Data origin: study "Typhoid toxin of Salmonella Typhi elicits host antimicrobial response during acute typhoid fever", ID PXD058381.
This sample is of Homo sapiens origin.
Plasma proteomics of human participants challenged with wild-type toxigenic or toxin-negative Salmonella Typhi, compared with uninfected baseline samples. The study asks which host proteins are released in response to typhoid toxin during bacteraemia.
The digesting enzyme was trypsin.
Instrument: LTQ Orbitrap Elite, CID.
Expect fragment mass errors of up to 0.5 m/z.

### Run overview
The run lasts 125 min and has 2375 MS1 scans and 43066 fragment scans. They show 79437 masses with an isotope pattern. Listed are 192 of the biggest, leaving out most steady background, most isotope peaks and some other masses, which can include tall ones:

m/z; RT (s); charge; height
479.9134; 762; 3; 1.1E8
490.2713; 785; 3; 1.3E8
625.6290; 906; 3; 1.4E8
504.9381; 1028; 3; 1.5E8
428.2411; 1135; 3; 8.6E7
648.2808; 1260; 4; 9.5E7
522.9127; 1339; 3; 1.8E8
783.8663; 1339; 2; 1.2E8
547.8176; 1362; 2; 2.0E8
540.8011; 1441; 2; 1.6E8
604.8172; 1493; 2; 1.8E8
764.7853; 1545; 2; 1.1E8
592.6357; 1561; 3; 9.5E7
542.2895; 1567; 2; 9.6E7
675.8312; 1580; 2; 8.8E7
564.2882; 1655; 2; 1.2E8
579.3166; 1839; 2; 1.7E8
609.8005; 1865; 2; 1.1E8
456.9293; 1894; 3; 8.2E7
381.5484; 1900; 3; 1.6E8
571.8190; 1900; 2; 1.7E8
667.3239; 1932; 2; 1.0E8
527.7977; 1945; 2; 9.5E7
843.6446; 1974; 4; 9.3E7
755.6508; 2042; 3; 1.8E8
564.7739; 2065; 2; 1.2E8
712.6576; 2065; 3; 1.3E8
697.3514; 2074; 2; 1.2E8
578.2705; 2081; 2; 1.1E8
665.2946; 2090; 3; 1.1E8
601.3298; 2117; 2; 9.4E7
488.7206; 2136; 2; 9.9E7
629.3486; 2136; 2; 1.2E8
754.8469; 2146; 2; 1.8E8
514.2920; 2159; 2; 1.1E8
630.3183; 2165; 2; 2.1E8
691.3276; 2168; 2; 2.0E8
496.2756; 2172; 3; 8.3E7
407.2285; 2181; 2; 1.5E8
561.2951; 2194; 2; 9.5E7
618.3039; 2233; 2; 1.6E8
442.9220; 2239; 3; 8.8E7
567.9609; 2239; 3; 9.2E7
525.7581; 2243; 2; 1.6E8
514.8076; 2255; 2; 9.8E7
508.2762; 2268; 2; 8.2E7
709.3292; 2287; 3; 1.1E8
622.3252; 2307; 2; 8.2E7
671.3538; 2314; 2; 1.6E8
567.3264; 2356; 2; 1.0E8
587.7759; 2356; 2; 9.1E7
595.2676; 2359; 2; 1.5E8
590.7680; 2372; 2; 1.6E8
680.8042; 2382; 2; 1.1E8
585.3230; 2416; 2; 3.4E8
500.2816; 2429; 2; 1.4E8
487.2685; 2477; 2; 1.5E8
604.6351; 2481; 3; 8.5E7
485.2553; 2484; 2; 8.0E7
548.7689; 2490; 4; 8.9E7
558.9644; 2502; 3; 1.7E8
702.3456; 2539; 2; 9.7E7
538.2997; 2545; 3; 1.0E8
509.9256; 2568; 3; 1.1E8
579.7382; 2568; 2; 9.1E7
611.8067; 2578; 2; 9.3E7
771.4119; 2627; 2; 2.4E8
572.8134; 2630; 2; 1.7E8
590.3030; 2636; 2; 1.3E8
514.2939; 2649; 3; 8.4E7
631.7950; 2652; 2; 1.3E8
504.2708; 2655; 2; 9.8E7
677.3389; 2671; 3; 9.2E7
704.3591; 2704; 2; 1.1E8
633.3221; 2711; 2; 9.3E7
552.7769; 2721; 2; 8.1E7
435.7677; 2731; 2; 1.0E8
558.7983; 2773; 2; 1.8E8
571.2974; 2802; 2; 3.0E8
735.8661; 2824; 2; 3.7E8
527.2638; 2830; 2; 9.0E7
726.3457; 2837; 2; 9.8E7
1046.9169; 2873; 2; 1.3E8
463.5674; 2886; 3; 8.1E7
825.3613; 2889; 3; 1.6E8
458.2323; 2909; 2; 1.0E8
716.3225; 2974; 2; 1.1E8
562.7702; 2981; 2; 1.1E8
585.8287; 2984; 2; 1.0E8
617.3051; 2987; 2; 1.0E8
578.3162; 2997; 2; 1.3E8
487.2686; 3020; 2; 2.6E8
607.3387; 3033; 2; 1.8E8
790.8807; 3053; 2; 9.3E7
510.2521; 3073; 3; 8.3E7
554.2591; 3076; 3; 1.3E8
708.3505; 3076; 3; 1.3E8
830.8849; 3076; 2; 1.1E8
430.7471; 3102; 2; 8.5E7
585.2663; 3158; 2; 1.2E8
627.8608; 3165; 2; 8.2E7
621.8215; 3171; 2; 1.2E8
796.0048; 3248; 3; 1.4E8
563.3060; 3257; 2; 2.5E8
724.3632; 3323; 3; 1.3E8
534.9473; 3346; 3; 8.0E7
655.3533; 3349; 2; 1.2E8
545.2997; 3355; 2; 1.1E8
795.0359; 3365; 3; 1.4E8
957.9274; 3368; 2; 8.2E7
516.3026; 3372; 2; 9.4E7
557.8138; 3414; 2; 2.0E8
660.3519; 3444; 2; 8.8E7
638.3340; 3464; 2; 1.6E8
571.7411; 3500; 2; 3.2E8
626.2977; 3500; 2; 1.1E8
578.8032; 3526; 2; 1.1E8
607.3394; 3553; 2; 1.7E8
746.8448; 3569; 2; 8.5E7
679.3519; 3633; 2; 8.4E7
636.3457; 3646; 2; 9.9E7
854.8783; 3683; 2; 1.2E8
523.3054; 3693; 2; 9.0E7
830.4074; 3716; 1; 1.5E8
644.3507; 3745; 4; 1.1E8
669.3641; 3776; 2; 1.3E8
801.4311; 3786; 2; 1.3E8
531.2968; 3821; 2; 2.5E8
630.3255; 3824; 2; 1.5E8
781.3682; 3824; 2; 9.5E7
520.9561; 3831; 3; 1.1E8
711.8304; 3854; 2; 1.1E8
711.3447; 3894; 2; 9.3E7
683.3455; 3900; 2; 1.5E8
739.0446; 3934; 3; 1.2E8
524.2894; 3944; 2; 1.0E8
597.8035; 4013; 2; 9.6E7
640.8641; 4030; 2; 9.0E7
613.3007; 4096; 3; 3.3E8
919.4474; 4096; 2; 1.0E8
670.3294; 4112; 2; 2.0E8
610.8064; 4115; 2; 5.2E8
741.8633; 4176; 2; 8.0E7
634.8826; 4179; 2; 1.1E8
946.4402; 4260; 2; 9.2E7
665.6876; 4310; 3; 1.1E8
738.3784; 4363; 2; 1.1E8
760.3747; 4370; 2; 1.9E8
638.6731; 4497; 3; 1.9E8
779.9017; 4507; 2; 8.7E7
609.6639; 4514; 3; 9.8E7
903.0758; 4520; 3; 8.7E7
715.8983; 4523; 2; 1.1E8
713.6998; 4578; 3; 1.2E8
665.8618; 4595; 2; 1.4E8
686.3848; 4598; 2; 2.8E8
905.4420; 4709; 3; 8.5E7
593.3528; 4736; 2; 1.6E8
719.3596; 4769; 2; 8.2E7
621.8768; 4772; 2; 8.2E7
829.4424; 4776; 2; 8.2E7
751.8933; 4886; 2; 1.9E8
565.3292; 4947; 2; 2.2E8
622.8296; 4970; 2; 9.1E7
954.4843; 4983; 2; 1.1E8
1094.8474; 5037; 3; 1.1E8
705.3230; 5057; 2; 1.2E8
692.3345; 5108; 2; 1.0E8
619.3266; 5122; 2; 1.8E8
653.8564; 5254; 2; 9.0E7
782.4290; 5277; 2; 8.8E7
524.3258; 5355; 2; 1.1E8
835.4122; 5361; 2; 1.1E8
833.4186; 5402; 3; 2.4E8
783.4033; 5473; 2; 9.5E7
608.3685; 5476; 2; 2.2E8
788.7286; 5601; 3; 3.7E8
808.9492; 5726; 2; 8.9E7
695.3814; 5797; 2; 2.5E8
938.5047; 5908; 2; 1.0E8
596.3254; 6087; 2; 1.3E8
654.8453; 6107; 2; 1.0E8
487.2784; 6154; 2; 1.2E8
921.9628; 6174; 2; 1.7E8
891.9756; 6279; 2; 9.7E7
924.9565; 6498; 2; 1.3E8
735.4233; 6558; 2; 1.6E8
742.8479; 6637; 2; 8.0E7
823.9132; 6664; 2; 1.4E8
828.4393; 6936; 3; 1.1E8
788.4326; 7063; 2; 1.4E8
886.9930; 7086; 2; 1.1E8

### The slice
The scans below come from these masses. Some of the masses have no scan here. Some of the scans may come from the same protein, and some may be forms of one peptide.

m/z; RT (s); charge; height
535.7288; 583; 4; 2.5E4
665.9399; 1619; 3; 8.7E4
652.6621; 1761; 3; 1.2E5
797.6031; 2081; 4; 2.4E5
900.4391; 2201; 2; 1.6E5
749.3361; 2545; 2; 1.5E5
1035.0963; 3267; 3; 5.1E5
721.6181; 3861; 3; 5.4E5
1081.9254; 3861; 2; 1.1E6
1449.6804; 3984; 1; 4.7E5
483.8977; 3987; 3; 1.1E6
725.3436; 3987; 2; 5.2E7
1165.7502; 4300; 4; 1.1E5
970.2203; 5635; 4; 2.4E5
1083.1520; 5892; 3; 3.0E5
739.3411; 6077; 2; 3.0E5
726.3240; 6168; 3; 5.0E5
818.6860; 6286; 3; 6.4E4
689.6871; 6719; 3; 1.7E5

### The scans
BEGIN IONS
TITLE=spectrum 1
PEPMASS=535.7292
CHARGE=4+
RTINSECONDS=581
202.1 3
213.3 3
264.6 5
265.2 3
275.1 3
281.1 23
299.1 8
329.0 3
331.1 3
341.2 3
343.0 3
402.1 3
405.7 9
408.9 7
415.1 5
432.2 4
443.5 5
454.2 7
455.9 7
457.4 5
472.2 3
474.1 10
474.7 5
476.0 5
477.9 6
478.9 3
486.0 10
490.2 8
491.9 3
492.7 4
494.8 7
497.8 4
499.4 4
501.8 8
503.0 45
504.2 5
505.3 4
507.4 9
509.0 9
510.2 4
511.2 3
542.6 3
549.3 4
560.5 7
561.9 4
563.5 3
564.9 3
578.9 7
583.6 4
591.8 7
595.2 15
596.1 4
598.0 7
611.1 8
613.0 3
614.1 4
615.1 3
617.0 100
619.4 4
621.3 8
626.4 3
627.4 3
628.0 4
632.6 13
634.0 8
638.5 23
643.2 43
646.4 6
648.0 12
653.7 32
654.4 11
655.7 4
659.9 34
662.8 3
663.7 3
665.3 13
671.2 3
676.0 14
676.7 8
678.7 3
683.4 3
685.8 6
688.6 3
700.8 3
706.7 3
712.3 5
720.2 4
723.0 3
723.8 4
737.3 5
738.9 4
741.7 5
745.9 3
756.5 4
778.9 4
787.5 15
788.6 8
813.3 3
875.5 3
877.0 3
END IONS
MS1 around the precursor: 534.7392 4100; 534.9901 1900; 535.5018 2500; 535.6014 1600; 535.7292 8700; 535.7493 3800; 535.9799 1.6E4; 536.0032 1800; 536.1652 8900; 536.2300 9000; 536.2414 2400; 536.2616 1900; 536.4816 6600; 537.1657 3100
Ions assigned: {"712.3": "y5", "659.9": "y15(3+)", "665.3": "b15(3+)", "617.0": "y14(3+) or y9(2+)", "787.5": "y12(2+) or b12-H2O(2+)"}
Peptide matches:
  YENC(cam)PKDNPM(ox)YYC(cam)NKK, probability 0.99

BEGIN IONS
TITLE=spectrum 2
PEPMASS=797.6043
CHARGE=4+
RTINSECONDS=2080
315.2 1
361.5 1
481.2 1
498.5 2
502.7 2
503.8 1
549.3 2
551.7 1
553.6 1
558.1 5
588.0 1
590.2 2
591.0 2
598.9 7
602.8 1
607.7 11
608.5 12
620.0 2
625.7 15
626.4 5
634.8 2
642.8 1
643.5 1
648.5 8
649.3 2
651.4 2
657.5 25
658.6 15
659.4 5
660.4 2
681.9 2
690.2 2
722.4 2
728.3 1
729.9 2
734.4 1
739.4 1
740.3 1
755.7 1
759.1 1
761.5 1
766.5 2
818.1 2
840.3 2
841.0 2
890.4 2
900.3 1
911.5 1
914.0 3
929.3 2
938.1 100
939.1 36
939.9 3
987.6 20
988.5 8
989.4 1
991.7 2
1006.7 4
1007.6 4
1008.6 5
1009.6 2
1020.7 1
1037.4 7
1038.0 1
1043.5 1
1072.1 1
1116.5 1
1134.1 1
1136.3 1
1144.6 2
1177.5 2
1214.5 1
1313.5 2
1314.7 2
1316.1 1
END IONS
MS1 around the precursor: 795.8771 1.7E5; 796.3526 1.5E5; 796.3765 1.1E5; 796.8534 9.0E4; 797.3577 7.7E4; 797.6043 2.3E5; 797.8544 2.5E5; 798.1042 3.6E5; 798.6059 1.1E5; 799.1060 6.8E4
Ions assigned: {"766.5": "y7", "938.1": "y16(2+)", "625.7": "y16(3+)", "558.1": "b10(2+)", "607.7": "b11(2+)", "657.5": "b12(2+)", "648.5": "b12-H2O(2+)", "987.6": "y17(2+) or b9"}
Peptide matches:
  HPYTGPSC(cam)SQVVPVC(cam)RPNPC(cam)QN(deam)GATC(cam)SR, probability 0.35

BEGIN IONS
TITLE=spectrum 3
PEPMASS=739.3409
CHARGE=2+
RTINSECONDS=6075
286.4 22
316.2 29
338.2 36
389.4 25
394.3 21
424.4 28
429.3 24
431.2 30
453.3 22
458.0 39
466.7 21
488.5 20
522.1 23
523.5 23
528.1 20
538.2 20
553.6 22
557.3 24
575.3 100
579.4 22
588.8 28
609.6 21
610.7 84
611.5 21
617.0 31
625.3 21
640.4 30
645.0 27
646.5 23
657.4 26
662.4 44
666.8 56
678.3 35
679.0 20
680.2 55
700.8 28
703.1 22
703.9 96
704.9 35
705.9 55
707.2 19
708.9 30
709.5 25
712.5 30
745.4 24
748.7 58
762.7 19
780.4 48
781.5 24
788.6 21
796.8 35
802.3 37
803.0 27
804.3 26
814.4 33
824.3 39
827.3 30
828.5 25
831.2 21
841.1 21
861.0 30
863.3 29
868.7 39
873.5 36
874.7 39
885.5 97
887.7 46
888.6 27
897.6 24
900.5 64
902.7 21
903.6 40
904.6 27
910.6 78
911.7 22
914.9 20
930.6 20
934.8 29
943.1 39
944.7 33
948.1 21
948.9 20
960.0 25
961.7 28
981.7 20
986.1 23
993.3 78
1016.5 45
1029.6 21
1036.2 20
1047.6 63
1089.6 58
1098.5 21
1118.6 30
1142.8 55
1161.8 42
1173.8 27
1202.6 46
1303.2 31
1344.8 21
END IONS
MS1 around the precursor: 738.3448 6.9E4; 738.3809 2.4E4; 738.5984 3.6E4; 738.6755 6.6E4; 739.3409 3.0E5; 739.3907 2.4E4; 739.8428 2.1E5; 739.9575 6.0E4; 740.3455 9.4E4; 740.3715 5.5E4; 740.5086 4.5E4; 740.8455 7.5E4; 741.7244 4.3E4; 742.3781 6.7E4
Ions assigned: none made
Peptide matches: unassigned

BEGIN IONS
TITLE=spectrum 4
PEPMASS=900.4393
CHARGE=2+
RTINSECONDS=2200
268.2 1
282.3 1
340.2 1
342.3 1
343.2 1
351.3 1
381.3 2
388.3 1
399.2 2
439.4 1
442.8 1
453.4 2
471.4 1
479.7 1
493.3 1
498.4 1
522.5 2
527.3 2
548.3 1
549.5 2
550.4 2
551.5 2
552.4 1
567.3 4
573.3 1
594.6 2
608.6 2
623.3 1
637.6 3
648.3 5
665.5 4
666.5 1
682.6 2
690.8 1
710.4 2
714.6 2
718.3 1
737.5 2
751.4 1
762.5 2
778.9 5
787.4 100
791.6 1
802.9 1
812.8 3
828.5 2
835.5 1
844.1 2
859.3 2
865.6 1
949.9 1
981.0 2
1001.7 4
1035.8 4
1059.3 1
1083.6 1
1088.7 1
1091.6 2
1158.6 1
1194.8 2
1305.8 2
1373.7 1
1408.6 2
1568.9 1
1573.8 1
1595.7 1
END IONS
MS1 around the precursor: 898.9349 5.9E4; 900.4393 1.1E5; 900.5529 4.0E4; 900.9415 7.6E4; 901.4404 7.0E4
Ions assigned: {"550.4": "y5", "637.6": "y6", "787.4": "y15(2+)", "844.1": "y16(2+)", "1035.8": "b10"}
Peptide matches:
  LLPGPQENSVQSSAC(cam)GR, probability 0.99

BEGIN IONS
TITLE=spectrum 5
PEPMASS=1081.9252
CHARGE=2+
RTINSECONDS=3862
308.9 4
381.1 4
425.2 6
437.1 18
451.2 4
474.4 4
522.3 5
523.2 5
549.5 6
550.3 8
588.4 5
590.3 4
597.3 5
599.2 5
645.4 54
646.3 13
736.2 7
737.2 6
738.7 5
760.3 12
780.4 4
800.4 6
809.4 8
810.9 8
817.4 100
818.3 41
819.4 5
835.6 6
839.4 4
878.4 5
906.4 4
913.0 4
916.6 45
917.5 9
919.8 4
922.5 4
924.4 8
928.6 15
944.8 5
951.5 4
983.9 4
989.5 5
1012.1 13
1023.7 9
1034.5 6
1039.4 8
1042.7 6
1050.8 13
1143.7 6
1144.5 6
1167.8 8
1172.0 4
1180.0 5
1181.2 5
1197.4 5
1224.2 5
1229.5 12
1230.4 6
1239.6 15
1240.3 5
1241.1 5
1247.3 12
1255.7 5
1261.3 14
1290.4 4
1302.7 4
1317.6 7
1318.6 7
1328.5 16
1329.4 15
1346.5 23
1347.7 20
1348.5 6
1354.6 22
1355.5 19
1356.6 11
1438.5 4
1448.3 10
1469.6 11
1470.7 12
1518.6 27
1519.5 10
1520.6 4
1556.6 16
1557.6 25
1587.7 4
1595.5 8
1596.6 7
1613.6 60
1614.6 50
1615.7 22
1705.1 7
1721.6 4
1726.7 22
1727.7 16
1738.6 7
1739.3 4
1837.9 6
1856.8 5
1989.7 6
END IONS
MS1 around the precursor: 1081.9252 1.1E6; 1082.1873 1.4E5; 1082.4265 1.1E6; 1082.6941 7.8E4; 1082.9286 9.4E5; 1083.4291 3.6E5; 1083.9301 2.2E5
Ions assigned: {"425.2": "y3", "588.4": "y4", "645.4": "y5", "760.3": "y6", "817.4": "y7", "916.6": "y8", "1239.6": "y10", "1354.6": "y11", "1469.6": "y12", "1556.6": "y13", "1613.6": "y14", "1726.7": "y15", "928.6": "y16(2+)", "437.1": "b3", "550.3": "b4", "809.4": "b7", "924.4": "b8", "1346.5": "b11", "1518.6": "b13", "1738.6": "b15", "800.4": "y7-NH3", "1595.5": "y14-H2O", "1837.9": "y16-H2O", "906.4": "b8-H2O", "1229.5": "b10-H2O", "1328.5": "b11-H2O", "1557.6": "b14-H2O", "522.3": "a4", "646.3": "y5 M+1", "818.3": "y7 M+1", "917.5": "y8 M+1", "1230.4": "b10-H2O M+1", "1329.4": "b11-H2O M+1", "1347.7": "b11 M+1", "1355.5": "y11 M+1", "1519.5": "b13 M+1", "1614.6": "y14 M+1", "1727.7": "y15 M+1"}
Peptide matches:
  FC(cam)EIGSDDC(cam)YVGDGYSYR, probability 0.99

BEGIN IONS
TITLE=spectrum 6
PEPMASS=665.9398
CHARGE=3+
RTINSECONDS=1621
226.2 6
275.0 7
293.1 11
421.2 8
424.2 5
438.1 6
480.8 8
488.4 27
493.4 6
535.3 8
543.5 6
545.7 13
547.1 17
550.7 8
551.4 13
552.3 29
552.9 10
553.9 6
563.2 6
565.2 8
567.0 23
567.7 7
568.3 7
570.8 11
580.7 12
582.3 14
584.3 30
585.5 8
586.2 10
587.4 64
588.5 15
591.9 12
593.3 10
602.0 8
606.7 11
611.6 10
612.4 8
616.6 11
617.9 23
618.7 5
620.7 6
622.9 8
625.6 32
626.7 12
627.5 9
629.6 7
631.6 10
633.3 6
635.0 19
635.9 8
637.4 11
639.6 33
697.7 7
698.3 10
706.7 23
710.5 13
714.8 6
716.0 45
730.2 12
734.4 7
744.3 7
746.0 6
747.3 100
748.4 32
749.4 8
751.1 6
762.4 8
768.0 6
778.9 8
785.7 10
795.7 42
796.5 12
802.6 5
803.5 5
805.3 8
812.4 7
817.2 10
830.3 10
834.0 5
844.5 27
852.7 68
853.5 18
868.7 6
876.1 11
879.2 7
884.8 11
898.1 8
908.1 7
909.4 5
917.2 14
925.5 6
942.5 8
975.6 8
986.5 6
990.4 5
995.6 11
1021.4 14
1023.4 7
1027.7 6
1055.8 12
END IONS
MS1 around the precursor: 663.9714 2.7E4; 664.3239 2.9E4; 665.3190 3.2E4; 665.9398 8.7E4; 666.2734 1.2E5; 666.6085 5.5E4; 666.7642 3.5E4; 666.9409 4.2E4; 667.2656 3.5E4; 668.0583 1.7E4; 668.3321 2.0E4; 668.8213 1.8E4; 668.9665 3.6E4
Ions assigned: {"421.2": "y3", "584.3": "y4", "747.3": "y5", "975.6": "y7", "488.4": "y7(2+)", "545.7": "y8(2+)", "795.7": "y12(2+)", "852.7": "y13(2+)", "293.1": "b2", "1021.4": "b8", "625.6": "b10(2+)", "925.5": "b14(2+)", "748.4": "y5 M+1"}
Peptide matches:
  YENC(cam)PKDNPMYYC(cam)NK, probability 0.99

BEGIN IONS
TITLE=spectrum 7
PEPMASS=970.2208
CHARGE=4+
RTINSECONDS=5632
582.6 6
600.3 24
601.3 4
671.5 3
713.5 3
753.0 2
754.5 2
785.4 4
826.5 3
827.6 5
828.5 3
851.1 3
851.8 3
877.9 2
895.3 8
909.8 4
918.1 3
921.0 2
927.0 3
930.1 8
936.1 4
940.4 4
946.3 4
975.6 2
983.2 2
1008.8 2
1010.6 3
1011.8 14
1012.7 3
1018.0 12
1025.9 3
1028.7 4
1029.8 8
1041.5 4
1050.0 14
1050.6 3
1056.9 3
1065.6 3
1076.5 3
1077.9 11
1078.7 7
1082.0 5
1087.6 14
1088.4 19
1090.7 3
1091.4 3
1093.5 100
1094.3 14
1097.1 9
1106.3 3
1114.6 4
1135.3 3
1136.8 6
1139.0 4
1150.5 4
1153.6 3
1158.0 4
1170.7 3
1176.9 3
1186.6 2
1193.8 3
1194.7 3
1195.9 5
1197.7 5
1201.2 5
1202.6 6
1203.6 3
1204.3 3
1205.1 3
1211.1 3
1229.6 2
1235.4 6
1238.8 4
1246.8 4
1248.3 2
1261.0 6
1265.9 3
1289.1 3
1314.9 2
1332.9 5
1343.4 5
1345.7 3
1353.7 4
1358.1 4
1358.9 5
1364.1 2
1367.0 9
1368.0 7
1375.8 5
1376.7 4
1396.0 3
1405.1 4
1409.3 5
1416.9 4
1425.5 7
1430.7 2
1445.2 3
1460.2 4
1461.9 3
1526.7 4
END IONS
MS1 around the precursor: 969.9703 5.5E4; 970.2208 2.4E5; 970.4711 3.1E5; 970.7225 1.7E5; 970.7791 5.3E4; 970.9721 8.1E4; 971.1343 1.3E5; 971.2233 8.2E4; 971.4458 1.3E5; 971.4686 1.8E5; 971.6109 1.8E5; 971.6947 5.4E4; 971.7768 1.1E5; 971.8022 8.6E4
Ions assigned: {"600.3": "y5", "713.5": "y6", "827.6": "y7", "1028.7": "y9", "785.4": "b7", "1093.5": "b28(3+)", "1367.0": "b23-H2O(2+) or b23-NH3(2+)", "601.3": "y5 M+1", "828.5": "y7 M+1"}
Peptide matches:
  DNENVVNEYSSELEKHQLYIDETVNSNIPTNLR via the M+1 peak, probability 0.65
  DNENVVN(deam)EYSSELEKHQLYIDETVNSNIPTNLR, probability 0.05

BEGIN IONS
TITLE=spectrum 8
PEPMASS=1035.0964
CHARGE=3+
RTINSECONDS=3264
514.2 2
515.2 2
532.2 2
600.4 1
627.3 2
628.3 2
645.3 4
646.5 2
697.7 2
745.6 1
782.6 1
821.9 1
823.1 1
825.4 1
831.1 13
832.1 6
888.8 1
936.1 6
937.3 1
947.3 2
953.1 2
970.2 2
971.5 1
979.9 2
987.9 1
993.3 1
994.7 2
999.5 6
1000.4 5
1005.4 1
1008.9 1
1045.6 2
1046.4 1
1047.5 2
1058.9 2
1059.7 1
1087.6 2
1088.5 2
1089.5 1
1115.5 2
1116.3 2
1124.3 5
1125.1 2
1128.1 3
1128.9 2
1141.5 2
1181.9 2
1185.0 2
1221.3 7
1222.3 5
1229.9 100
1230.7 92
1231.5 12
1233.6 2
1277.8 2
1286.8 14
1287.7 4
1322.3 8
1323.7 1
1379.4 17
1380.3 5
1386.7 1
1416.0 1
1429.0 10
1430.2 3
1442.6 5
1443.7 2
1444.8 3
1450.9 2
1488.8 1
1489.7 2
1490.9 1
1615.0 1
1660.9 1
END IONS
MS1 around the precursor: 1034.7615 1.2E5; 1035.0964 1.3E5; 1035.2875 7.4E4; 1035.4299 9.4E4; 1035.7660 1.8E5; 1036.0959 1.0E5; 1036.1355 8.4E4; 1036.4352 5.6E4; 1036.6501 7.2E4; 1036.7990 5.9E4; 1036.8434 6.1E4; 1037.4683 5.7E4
Ions assigned: {"831.1": "y14(2+)", "1124.3": "y19(2+)", "1229.9": "y21(2+)", "1286.8": "y22(2+)", "1322.3": "y23(2+)", "1379.4": "y24(2+)", "1429.0": "y25(2+)", "532.2": "b5", "645.3": "b6", "1442.6": "b13", "1450.9": "b25(2+)", "627.3": "b6-H2O", "628.3": "b6-NH3", "646.5": "b6 M+1", "1443.7": "b13 M+1"}
Peptide matches:
  SC(cam)VNAIPDQC(cam)SPLPC(cam)N(deam)EDGYMSC(cam)KDGK, probability 0.70
  SC(cam)VNAIPDQ(deam)C(cam)SPLPC(cam)NEDGYMSC(cam)KDGK, probability 0.10

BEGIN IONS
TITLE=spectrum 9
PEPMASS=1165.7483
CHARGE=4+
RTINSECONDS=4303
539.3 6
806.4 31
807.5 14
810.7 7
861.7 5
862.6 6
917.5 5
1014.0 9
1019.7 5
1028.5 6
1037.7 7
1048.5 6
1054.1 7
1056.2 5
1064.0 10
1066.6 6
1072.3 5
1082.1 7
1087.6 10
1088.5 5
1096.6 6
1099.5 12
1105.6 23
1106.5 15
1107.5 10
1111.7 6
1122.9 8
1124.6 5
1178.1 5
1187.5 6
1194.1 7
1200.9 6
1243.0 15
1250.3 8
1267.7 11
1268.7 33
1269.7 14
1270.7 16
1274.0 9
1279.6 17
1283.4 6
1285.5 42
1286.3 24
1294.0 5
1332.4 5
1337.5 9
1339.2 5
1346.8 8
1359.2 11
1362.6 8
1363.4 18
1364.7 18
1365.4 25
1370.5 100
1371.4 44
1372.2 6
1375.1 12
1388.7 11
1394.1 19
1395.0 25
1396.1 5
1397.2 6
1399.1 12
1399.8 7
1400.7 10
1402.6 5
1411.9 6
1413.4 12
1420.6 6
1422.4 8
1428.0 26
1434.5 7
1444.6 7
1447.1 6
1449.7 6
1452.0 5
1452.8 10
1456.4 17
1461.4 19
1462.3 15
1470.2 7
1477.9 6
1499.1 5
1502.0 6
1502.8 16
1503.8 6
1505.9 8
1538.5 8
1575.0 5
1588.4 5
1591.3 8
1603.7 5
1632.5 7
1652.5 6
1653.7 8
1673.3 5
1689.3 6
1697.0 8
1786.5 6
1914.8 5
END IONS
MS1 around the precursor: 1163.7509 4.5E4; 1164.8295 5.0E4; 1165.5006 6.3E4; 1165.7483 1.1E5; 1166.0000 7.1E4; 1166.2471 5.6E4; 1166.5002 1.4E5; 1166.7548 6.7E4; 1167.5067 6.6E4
Ions assigned: {"539.3": "y4", "806.4": "y7", "1048.5": "y9", "1105.6": "y10", "1268.7": "y11", "1399.8": "y12", "1603.7": "y14", "1267.7": "y22(2+)", "1370.5": "y35(3+)", "1394.1": "y36(3+)", "1428.0": "y37(3+)", "1064.0": "b18(2+)", "1362.6": "b23(2+)", "1243.0": "b32(3+)", "917.5": "y8-NH3", "1087.6": "y10-H2O", "1461.4": "y38(3+) or y25-NH3(2+)", "807.5": "y7 M+1", "1269.7": "y11 M+1"}
Peptide matches:
  MFTTAPDQVDKEDEDFQESNKMHSMN(deam)GFMYGNQPGLTMC(cam)K, probability 0.75
  MFTTAPDQVDKEDEDFQESNKMHSMNGFMYGNQPGLTMC(cam)K via the M+1 peak, probability 0.20

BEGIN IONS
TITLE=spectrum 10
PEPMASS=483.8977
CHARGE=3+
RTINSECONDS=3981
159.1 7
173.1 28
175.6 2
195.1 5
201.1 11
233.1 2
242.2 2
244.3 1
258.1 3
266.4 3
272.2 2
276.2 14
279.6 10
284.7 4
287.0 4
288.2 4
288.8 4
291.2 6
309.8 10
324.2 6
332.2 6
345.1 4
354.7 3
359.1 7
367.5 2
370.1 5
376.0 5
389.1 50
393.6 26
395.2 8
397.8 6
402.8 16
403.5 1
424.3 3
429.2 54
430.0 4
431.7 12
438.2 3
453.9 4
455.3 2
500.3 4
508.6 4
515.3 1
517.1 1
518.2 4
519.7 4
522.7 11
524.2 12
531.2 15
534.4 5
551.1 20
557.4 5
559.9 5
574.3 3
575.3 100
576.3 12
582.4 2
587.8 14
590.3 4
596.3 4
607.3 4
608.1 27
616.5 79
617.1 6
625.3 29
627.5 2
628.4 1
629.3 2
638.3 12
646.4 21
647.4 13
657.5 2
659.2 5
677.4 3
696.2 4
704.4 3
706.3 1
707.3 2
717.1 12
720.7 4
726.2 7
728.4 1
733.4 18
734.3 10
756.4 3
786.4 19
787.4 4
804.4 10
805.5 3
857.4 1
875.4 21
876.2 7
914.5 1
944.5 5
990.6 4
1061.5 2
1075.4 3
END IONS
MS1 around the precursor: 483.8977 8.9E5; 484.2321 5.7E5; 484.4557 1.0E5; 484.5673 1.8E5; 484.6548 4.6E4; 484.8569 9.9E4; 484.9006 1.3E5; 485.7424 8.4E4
Ions assigned: {"276.2": "y2", "389.1": "y3", "575.3": "y4", "646.4": "y5", "733.4": "y6", "524.2": "y9(2+)", "559.9": "y10(2+)", "625.3": "y11(2+)", "201.1": "b2", "332.2": "b3", "518.2": "b5", "717.1": "b7", "875.4": "b9", "438.2": "b9(2+)", "1061.5": "b10", "531.2": "b10(2+)", "587.8": "b11(2+)", "638.3": "b12(2+)", "258.1": "y2-H2O", "557.4": "y4-H2O", "616.5": "y11-H2O(2+)", "429.2": "b9-H2O(2+)", "173.1": "a2", "393.6": "b8-H2O(2+) or y7-H2O(2+)", "402.8": "y7(2+) or b8(2+)", "522.7": "b10-H2O(2+) or b10-NH3(2+)", "786.4": "y7-H2O or b8-H2O", "804.4": "y7 or b8", "159.1": "immonium W", "576.3": "y4 M+1", "734.3": "y6 M+1", "876.2": "b9 M+1"}
Peptide matches:
  AEMADQASAWLTR, probability 0.99

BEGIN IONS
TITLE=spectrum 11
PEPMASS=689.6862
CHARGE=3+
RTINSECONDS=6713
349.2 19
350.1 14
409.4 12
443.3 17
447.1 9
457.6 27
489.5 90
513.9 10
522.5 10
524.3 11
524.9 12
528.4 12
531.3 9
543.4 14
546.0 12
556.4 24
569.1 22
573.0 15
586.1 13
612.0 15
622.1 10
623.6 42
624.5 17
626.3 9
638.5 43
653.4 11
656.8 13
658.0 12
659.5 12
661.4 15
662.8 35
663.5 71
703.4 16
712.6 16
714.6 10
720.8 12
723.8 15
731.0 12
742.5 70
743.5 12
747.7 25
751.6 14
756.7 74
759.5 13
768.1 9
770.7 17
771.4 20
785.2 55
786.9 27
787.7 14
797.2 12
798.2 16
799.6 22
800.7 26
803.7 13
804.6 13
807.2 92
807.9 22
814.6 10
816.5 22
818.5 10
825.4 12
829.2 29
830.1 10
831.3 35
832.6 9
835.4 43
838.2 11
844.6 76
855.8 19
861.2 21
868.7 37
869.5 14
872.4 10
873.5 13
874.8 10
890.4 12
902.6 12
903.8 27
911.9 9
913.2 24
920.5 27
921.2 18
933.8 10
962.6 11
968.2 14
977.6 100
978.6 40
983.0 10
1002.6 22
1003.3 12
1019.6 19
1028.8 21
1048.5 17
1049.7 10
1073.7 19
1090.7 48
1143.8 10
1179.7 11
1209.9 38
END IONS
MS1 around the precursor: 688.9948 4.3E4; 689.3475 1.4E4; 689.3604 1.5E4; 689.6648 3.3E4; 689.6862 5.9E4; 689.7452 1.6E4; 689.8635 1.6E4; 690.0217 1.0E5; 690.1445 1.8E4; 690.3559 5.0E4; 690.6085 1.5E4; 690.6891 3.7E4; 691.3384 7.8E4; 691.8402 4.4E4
Ions assigned: {"623.6": "y5", "977.6": "y9", "489.5": "y9(2+)", "524.9": "y10(2+)", "663.5": "y12(2+)", "756.7": "y13(2+)", "443.3": "b4", "556.4": "b5", "742.5": "b6", "1019.6": "b8", "1090.7": "b9", "546.0": "b9(2+)", "1002.6": "b8-NH3", "624.5": "y5 M+1", "743.5": "b6 M+1", "978.6": "y9 M+1"}
Peptide matches:
  AEEIIWNYAPSGIDIFTK, probability 0.80

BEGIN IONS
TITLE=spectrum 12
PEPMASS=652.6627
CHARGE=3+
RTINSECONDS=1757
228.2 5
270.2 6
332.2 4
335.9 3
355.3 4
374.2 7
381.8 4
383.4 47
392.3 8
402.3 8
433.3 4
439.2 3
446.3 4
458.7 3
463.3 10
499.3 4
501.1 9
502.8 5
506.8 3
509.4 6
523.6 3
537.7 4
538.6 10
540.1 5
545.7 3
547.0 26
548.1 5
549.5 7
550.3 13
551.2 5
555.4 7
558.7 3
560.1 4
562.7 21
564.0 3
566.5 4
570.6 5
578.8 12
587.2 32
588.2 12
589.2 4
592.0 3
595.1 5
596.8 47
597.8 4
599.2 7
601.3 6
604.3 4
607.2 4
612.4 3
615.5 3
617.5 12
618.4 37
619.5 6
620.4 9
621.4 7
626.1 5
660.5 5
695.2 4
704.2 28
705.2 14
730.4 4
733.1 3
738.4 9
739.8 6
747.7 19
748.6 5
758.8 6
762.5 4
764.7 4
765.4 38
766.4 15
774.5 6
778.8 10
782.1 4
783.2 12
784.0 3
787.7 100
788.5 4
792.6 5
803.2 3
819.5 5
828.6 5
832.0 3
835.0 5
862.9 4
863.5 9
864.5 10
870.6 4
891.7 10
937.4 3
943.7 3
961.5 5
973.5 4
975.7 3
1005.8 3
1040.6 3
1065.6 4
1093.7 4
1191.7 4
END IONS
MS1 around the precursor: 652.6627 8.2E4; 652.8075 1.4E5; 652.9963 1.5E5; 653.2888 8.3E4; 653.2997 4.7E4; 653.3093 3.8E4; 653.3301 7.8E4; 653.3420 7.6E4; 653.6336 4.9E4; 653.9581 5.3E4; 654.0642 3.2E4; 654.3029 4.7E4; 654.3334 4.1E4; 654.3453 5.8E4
Relative to scan 4, the neutral mass is about 156.10 Da heavier. Recurring here: that scan's y5 and y15(2+). Shifted by that mass: scan 4's b10 to 1191.7 (b11 here).
Ions assigned: {"392.3": "y3", "463.3": "y4", "550.3": "y5", "765.4": "y7", "864.5": "y8", "1065.6": "y10", "787.7": "y15(2+)", "270.2": "b2", "383.4": "b3", "762.5": "b7", "547.0": "b10(2+)", "1191.7": "b11", "596.8": "b11(2+)", "704.2": "b13(2+)", "747.7": "b14(2+)", "783.2": "b15(2+)", "620.4": "y6-NH3", "617.5": "b6-NH3", "738.4": "b14-H2O(2+)", "355.3": "a3", "551.2": "y5 M+1", "766.4": "y7 M+1"}
Peptide matches:
  RLLPGPQENSVQSSAC(cam)GR, probability 0.99

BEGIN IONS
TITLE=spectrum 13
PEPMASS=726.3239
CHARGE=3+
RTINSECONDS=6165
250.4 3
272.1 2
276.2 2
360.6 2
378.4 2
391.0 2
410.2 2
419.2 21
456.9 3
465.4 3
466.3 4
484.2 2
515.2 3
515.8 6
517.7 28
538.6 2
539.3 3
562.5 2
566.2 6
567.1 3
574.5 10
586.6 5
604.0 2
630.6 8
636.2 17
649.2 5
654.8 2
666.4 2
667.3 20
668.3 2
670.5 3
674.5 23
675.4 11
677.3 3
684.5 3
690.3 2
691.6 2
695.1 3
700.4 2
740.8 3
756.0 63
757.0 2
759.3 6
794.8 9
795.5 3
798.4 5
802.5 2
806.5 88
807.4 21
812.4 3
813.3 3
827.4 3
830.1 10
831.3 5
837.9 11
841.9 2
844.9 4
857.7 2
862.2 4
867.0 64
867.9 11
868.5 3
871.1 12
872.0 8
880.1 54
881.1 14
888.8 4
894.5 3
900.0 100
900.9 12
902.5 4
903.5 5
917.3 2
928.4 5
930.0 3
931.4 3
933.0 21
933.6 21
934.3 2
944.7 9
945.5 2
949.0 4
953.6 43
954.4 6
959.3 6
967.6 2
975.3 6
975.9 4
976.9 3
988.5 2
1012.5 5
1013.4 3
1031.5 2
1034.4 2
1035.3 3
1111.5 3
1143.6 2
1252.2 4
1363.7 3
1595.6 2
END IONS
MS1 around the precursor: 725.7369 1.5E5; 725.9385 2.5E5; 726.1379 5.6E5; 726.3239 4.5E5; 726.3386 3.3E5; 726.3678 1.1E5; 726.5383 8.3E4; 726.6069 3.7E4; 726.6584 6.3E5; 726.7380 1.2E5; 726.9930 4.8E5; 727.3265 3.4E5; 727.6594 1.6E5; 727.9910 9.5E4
Ions assigned: {"276.2": "y2", "1034.4": "y8", "517.7": "y8(2+)", "574.5": "y9(2+)", "674.5": "y11(2+)", "756.0": "y12(2+)", "806.5": "y13(2+)", "880.1": "y14(2+)", "953.6": "y15(2+)", "636.2": "y15(3+)", "272.1": "b2", "419.2": "b3", "566.2": "b4", "667.3": "b5", "830.1": "b6", "917.3": "b7", "515.8": "b8(2+)", "1143.6": "b9", "871.1": "y14-H2O(2+)", "944.7": "y15-H2O(2+)", "812.4": "b6-H2O", "813.3": "b6-NH3", "1012.5": "b8-H2O", "567.1": "b4 M+1", "668.3": "b5 M+1", "1013.4": "b8-H2O M+1"}
Peptide matches:
  C(pyrocam)QFFTYSLLPEDC(cam)KEEK, probability 0.75

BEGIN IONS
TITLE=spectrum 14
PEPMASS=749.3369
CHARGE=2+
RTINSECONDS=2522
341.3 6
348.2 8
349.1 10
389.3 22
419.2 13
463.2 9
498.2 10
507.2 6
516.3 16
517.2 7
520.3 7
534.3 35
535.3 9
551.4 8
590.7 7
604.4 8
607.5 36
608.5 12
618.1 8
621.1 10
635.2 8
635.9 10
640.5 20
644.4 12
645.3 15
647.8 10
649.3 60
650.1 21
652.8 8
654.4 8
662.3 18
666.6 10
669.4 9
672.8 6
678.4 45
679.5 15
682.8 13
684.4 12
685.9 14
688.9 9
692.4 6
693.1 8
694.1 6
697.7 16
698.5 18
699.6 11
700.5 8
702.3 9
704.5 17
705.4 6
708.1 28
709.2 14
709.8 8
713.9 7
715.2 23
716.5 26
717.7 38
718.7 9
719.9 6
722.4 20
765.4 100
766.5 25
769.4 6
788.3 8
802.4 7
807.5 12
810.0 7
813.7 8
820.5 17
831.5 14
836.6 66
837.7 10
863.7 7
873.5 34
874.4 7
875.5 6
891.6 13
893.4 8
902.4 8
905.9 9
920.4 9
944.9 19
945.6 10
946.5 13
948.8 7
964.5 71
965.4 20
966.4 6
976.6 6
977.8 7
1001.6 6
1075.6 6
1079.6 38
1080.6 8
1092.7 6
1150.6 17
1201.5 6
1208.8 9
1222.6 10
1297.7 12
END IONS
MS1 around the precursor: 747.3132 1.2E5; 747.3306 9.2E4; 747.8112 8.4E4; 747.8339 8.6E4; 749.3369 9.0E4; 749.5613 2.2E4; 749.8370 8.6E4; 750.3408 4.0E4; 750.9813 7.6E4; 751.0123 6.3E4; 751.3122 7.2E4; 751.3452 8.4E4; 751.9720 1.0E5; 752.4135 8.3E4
Ions assigned: {"389.3": "y3", "607.5": "y4", "678.4": "y5", "765.4": "y6", "836.6": "y7", "964.5": "y8", "1079.6": "y9", "1150.6": "y10", "1297.7": "y11", "649.3": "y11(2+)", "713.9": "y12(2+)", "348.2": "b3", "419.2": "b4", "534.3": "b5", "662.3": "b6", "820.5": "b8", "1222.6": "b11", "946.5": "y8-H2O", "516.3": "b5-H2O", "644.4": "b6-H2O", "645.3": "b6-NH3", "715.2": "b7-H2O", "802.4": "b8-H2O", "535.3": "b5 M+1", "608.5": "y4 M+1", "679.5": "y5 M+1", "766.5": "y6 M+1", "837.7": "y7 M+1", "965.4": "y8 M+1", "1080.6": "y9 M+1"}
Peptide matches:
  AEM(ox)ADQASAW(diox)LTR, probability 0.90

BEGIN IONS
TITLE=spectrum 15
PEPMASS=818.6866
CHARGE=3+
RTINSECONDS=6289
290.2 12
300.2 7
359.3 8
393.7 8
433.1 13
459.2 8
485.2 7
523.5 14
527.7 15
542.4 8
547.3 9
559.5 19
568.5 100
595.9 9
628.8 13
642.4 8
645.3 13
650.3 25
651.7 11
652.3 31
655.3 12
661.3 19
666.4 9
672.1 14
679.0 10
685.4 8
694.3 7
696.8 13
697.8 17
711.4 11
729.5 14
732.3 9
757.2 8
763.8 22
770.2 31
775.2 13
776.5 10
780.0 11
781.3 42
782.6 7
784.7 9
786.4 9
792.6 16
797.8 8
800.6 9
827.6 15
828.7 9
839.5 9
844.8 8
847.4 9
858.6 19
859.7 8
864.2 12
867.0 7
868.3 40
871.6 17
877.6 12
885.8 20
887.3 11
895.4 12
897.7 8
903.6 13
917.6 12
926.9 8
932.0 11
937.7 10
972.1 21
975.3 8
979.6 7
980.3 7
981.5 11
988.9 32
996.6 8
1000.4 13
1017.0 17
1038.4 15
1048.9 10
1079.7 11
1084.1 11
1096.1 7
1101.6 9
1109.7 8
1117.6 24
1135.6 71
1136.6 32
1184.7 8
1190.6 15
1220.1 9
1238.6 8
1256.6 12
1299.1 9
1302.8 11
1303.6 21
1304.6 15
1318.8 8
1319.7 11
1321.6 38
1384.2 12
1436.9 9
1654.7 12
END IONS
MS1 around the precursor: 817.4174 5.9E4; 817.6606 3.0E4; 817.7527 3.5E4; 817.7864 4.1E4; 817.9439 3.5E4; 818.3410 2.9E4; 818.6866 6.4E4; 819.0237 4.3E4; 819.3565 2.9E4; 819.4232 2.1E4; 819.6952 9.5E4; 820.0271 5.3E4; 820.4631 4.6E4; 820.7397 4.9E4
Ions assigned: {"290.2": "y2", "650.3": "y5", "781.3": "y6", "868.3": "y7", "981.5": "y8", "1038.4": "y9", "1135.6": "y10", "568.5": "y10(2+)", "696.8": "y13(2+)", "770.2": "y14(2+)", "979.6": "y18(2+)", "1319.7": "b12", "1117.6": "y10-H2O", "1101.6": "b10-H2O", "1136.6": "y10 M+1"}
Peptide matches:
  M(ox)YSVN(-nh3)GYTFGSLPGLSMC(cam)AEDR, probability 0.70

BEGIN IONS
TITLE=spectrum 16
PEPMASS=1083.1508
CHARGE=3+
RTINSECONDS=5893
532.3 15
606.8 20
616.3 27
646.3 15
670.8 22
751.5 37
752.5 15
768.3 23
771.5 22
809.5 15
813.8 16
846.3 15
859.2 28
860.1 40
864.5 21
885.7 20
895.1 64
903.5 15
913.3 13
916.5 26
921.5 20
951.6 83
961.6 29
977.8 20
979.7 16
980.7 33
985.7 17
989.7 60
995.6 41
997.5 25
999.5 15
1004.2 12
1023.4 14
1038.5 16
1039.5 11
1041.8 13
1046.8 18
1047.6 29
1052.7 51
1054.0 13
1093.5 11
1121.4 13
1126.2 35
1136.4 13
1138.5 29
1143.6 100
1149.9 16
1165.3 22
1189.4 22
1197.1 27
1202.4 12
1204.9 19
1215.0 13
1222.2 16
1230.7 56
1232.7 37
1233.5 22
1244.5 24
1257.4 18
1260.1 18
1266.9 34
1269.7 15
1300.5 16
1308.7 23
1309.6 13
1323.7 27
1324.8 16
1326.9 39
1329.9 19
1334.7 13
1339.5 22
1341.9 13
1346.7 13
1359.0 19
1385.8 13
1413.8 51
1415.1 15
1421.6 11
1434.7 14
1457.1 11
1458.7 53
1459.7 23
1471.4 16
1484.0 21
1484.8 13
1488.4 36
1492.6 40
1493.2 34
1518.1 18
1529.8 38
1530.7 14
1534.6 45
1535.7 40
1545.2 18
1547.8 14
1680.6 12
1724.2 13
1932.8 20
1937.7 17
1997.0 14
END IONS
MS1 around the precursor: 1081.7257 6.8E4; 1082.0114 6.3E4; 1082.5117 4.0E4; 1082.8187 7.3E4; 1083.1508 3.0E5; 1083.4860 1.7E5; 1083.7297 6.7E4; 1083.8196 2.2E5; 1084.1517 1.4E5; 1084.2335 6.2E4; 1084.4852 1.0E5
Ions assigned: {"1047.6": "y10", "1488.4": "y14", "860.1": "y16(2+)", "1493.2": "y27(2+)", "1232.7": "b10", "1458.7": "b12", "1529.8": "b13", "1052.7": "b18(2+)", "1308.7": "b24(2+)", "921.5": "b8-NH3", "809.5": "y15(2+) or a7", "1233.5": "b10 M+1", "1459.7": "b12 M+1", "1530.7": "b13 M+1"}
Peptide matches:
  VYPGEQYTYMLLATEEQSPGEGDGN(-nh3)C(cam)VTR, probability 0.35

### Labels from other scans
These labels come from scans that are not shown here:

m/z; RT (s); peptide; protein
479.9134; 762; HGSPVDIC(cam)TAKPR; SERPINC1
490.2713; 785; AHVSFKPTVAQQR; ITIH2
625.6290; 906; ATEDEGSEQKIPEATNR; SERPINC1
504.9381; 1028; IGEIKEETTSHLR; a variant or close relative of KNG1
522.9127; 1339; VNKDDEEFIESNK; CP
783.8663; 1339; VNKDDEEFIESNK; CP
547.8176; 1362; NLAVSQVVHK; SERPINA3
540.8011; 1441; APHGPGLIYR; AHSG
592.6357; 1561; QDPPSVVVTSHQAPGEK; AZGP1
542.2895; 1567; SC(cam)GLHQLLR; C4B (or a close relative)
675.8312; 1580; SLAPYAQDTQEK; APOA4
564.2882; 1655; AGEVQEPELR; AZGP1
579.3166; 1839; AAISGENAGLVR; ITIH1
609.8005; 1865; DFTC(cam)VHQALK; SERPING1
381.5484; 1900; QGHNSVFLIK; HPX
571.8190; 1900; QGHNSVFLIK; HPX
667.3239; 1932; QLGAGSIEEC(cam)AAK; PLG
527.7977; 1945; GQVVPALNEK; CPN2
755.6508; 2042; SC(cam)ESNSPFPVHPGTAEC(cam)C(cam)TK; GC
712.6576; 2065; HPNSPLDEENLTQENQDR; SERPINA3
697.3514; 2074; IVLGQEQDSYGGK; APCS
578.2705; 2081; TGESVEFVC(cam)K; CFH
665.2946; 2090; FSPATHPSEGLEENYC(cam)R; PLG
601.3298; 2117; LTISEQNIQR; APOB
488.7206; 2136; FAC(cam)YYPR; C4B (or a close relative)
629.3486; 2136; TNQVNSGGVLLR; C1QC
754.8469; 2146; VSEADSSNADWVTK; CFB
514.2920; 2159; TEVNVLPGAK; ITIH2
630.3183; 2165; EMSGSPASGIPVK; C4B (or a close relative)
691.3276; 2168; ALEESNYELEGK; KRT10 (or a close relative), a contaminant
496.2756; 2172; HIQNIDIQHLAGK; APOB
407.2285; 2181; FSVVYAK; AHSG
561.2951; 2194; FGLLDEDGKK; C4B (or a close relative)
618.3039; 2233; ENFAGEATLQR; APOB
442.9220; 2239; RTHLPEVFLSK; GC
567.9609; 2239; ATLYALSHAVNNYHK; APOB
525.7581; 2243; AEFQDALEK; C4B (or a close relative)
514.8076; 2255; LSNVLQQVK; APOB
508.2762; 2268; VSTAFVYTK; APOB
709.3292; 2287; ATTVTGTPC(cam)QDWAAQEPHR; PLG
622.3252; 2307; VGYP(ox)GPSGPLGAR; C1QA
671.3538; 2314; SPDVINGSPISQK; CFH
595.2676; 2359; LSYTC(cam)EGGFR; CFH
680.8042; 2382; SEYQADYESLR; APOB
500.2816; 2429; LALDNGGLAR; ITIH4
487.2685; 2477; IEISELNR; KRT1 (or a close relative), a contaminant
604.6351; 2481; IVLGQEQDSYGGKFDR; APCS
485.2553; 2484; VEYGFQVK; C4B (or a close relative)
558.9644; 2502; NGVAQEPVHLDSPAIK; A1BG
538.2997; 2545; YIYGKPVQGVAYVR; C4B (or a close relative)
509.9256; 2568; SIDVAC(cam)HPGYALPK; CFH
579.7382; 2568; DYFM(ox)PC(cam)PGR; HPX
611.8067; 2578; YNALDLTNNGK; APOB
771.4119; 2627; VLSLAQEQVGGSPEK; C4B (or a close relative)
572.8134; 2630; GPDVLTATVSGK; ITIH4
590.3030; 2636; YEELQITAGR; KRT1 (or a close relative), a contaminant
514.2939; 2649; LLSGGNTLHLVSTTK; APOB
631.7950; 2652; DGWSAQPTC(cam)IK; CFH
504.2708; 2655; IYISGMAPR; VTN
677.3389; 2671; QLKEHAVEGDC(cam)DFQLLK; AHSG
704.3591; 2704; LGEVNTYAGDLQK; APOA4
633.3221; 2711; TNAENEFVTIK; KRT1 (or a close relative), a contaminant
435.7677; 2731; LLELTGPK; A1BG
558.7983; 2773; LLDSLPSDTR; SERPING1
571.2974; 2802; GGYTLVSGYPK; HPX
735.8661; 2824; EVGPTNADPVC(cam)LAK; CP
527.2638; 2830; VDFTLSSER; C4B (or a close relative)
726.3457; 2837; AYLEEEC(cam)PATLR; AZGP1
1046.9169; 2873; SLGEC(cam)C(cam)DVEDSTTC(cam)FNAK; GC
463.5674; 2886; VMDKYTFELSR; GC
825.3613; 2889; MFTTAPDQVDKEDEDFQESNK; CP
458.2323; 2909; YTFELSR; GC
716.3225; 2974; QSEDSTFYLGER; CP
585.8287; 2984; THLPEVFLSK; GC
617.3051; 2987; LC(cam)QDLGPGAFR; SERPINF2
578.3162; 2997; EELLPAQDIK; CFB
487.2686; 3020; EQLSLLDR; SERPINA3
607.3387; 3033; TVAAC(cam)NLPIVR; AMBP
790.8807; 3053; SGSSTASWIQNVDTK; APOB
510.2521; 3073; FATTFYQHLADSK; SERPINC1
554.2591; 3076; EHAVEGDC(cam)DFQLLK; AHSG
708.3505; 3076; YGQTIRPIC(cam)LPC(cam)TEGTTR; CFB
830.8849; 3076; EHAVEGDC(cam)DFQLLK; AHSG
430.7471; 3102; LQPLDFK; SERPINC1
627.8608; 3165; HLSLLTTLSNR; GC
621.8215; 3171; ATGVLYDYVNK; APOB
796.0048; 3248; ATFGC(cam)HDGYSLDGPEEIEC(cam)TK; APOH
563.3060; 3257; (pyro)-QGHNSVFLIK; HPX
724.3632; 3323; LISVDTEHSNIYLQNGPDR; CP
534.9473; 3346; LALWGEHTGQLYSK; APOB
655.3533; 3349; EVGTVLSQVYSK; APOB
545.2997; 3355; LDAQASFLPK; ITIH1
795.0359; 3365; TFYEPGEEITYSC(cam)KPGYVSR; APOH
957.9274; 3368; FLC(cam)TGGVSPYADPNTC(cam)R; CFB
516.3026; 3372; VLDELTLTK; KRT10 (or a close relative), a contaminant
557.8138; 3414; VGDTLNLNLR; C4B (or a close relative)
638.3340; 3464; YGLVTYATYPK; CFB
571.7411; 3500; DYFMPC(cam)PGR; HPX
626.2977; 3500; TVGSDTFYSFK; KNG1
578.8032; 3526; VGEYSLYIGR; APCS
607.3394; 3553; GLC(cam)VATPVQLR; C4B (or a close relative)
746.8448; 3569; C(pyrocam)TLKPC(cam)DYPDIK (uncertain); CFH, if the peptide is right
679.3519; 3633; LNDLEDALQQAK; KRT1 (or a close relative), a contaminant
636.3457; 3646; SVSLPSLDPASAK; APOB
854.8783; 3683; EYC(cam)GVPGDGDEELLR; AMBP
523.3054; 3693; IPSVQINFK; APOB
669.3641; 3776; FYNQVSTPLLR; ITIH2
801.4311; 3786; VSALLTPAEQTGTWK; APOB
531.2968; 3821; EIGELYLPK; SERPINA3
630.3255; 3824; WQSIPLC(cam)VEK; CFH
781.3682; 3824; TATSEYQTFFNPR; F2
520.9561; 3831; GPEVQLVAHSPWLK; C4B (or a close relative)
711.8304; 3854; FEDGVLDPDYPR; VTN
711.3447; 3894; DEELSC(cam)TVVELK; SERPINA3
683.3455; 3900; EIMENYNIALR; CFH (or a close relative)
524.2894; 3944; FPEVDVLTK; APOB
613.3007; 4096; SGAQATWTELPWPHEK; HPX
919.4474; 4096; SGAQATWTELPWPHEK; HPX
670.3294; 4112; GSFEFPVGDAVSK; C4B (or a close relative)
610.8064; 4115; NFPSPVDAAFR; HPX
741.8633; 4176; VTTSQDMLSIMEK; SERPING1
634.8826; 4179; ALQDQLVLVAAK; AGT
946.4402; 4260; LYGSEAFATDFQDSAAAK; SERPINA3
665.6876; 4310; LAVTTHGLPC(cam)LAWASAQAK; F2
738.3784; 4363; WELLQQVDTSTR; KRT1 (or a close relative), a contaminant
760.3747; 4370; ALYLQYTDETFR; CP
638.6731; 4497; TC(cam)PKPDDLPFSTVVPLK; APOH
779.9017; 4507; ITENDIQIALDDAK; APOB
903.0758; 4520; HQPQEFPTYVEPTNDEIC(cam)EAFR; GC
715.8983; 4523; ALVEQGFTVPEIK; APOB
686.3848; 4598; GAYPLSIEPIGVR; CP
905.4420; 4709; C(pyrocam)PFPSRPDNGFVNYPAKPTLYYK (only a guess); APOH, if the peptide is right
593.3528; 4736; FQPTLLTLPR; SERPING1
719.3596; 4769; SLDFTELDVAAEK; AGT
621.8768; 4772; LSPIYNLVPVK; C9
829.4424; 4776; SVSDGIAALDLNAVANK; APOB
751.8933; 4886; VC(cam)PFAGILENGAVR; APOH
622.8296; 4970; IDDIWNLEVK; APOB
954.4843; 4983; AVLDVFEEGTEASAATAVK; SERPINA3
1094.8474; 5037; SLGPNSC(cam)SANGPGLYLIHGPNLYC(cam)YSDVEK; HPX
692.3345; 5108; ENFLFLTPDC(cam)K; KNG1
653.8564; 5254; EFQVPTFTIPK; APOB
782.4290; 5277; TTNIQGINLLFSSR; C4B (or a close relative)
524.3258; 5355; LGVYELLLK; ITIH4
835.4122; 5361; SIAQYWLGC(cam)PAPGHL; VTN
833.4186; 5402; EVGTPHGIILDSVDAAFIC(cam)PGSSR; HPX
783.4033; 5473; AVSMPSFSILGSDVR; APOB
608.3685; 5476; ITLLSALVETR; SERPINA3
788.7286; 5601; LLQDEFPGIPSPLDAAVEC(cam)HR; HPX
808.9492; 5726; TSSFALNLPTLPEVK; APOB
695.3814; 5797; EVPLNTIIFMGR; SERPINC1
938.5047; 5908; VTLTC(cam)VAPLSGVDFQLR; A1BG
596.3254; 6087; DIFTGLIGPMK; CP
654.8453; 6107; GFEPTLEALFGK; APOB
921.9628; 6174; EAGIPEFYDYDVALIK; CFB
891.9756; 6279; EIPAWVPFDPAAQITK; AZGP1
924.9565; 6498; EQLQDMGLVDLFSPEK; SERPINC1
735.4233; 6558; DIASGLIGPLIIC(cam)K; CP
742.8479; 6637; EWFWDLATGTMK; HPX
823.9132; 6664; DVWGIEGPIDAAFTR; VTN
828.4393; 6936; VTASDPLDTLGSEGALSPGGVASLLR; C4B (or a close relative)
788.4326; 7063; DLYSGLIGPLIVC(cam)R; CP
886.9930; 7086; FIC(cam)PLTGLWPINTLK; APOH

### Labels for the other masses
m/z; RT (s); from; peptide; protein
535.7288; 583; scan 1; YENC(cam)PKDNPM(ox)YYC(cam)NKK; ATRN
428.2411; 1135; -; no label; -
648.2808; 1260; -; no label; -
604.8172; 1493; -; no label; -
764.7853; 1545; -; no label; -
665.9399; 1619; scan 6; YENC(cam)PKDNPMYYC(cam)NK; ATRN
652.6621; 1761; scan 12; RLLPGPQENSVQSSAC(cam)GR; ADAMTS13
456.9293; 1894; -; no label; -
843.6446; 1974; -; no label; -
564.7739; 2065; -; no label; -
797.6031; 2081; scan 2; HPYTGPSC(cam)SQVVPVC(cam)RPNPC(cam)QN(deam)GATC(cam)SR (only a guess); HABP2, if the peptide is right
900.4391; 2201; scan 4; LLPGPQENSVQSSAC(cam)GR; ADAMTS13
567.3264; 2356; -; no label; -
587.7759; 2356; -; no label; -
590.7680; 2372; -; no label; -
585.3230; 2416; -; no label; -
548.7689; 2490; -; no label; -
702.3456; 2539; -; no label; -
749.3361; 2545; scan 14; AEM(ox)ADQASAW(diox)LTR; C4A
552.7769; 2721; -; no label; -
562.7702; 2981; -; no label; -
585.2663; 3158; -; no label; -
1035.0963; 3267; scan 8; SC(cam)VNAIPDQC(cam)SPLPC(cam)N(deam)EDGYMSC(cam)KDGK (uncertain); PROS1, if the peptide is right
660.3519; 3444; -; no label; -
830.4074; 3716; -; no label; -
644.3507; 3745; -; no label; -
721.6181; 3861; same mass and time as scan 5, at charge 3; FC(cam)EIGSDDC(cam)YVGDGYSYR; HABP2
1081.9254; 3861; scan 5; FC(cam)EIGSDDC(cam)YVGDGYSYR; HABP2
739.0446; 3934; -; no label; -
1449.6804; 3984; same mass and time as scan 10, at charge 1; AEMADQASAWLTR; C4A
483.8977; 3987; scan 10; AEMADQASAWLTR; C4A
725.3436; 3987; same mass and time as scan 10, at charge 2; AEMADQASAWLTR; C4A
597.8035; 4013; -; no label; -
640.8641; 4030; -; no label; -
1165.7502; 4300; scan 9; MFTTAPDQVDKEDEDFQESNKMHSMN(deam)GFMYGNQPGLTMC(cam)K (modification uncertain); CP
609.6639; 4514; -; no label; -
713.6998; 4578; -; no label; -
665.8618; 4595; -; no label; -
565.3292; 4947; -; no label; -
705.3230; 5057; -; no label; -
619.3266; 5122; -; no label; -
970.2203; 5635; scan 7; DNENVVNEYSSELEKHQLYIDETVNSNIPTNLR via the M+1 peak (uncertain); FGB, if the peptide is right
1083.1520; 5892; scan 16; VYPGEQYTYMLLATEEQSPGEGDGN(-nh3)C(cam)VTR (only a guess); CP, if the peptide is right
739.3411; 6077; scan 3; no label; -
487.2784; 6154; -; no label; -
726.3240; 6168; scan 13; C(pyrocam)QFFTYSLLPEDC(cam)KEEK (uncertain); KLKB1, if the peptide is right
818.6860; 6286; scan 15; M(ox)YSVN(-nh3)GYTFGSLPGLSMC(cam)AEDR (uncertain); CP, if the peptide is right
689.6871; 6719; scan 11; AEEIIWNYAPSGIDIFTK (uncertain); CP, if the peptide is right

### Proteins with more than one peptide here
- Scans 1 and 6: 2 peptides of Attractin (ATRN, O75882). These scans cover residues 744-759 of its 1429 residues.
- Scans 4 and 12: 2 peptides of A disintegrin and metalloproteinase with thrombospondin motifs 13 (ADAMTS13, Q76LX8). These scans cover residues 1177-1194 of its 1427 residues.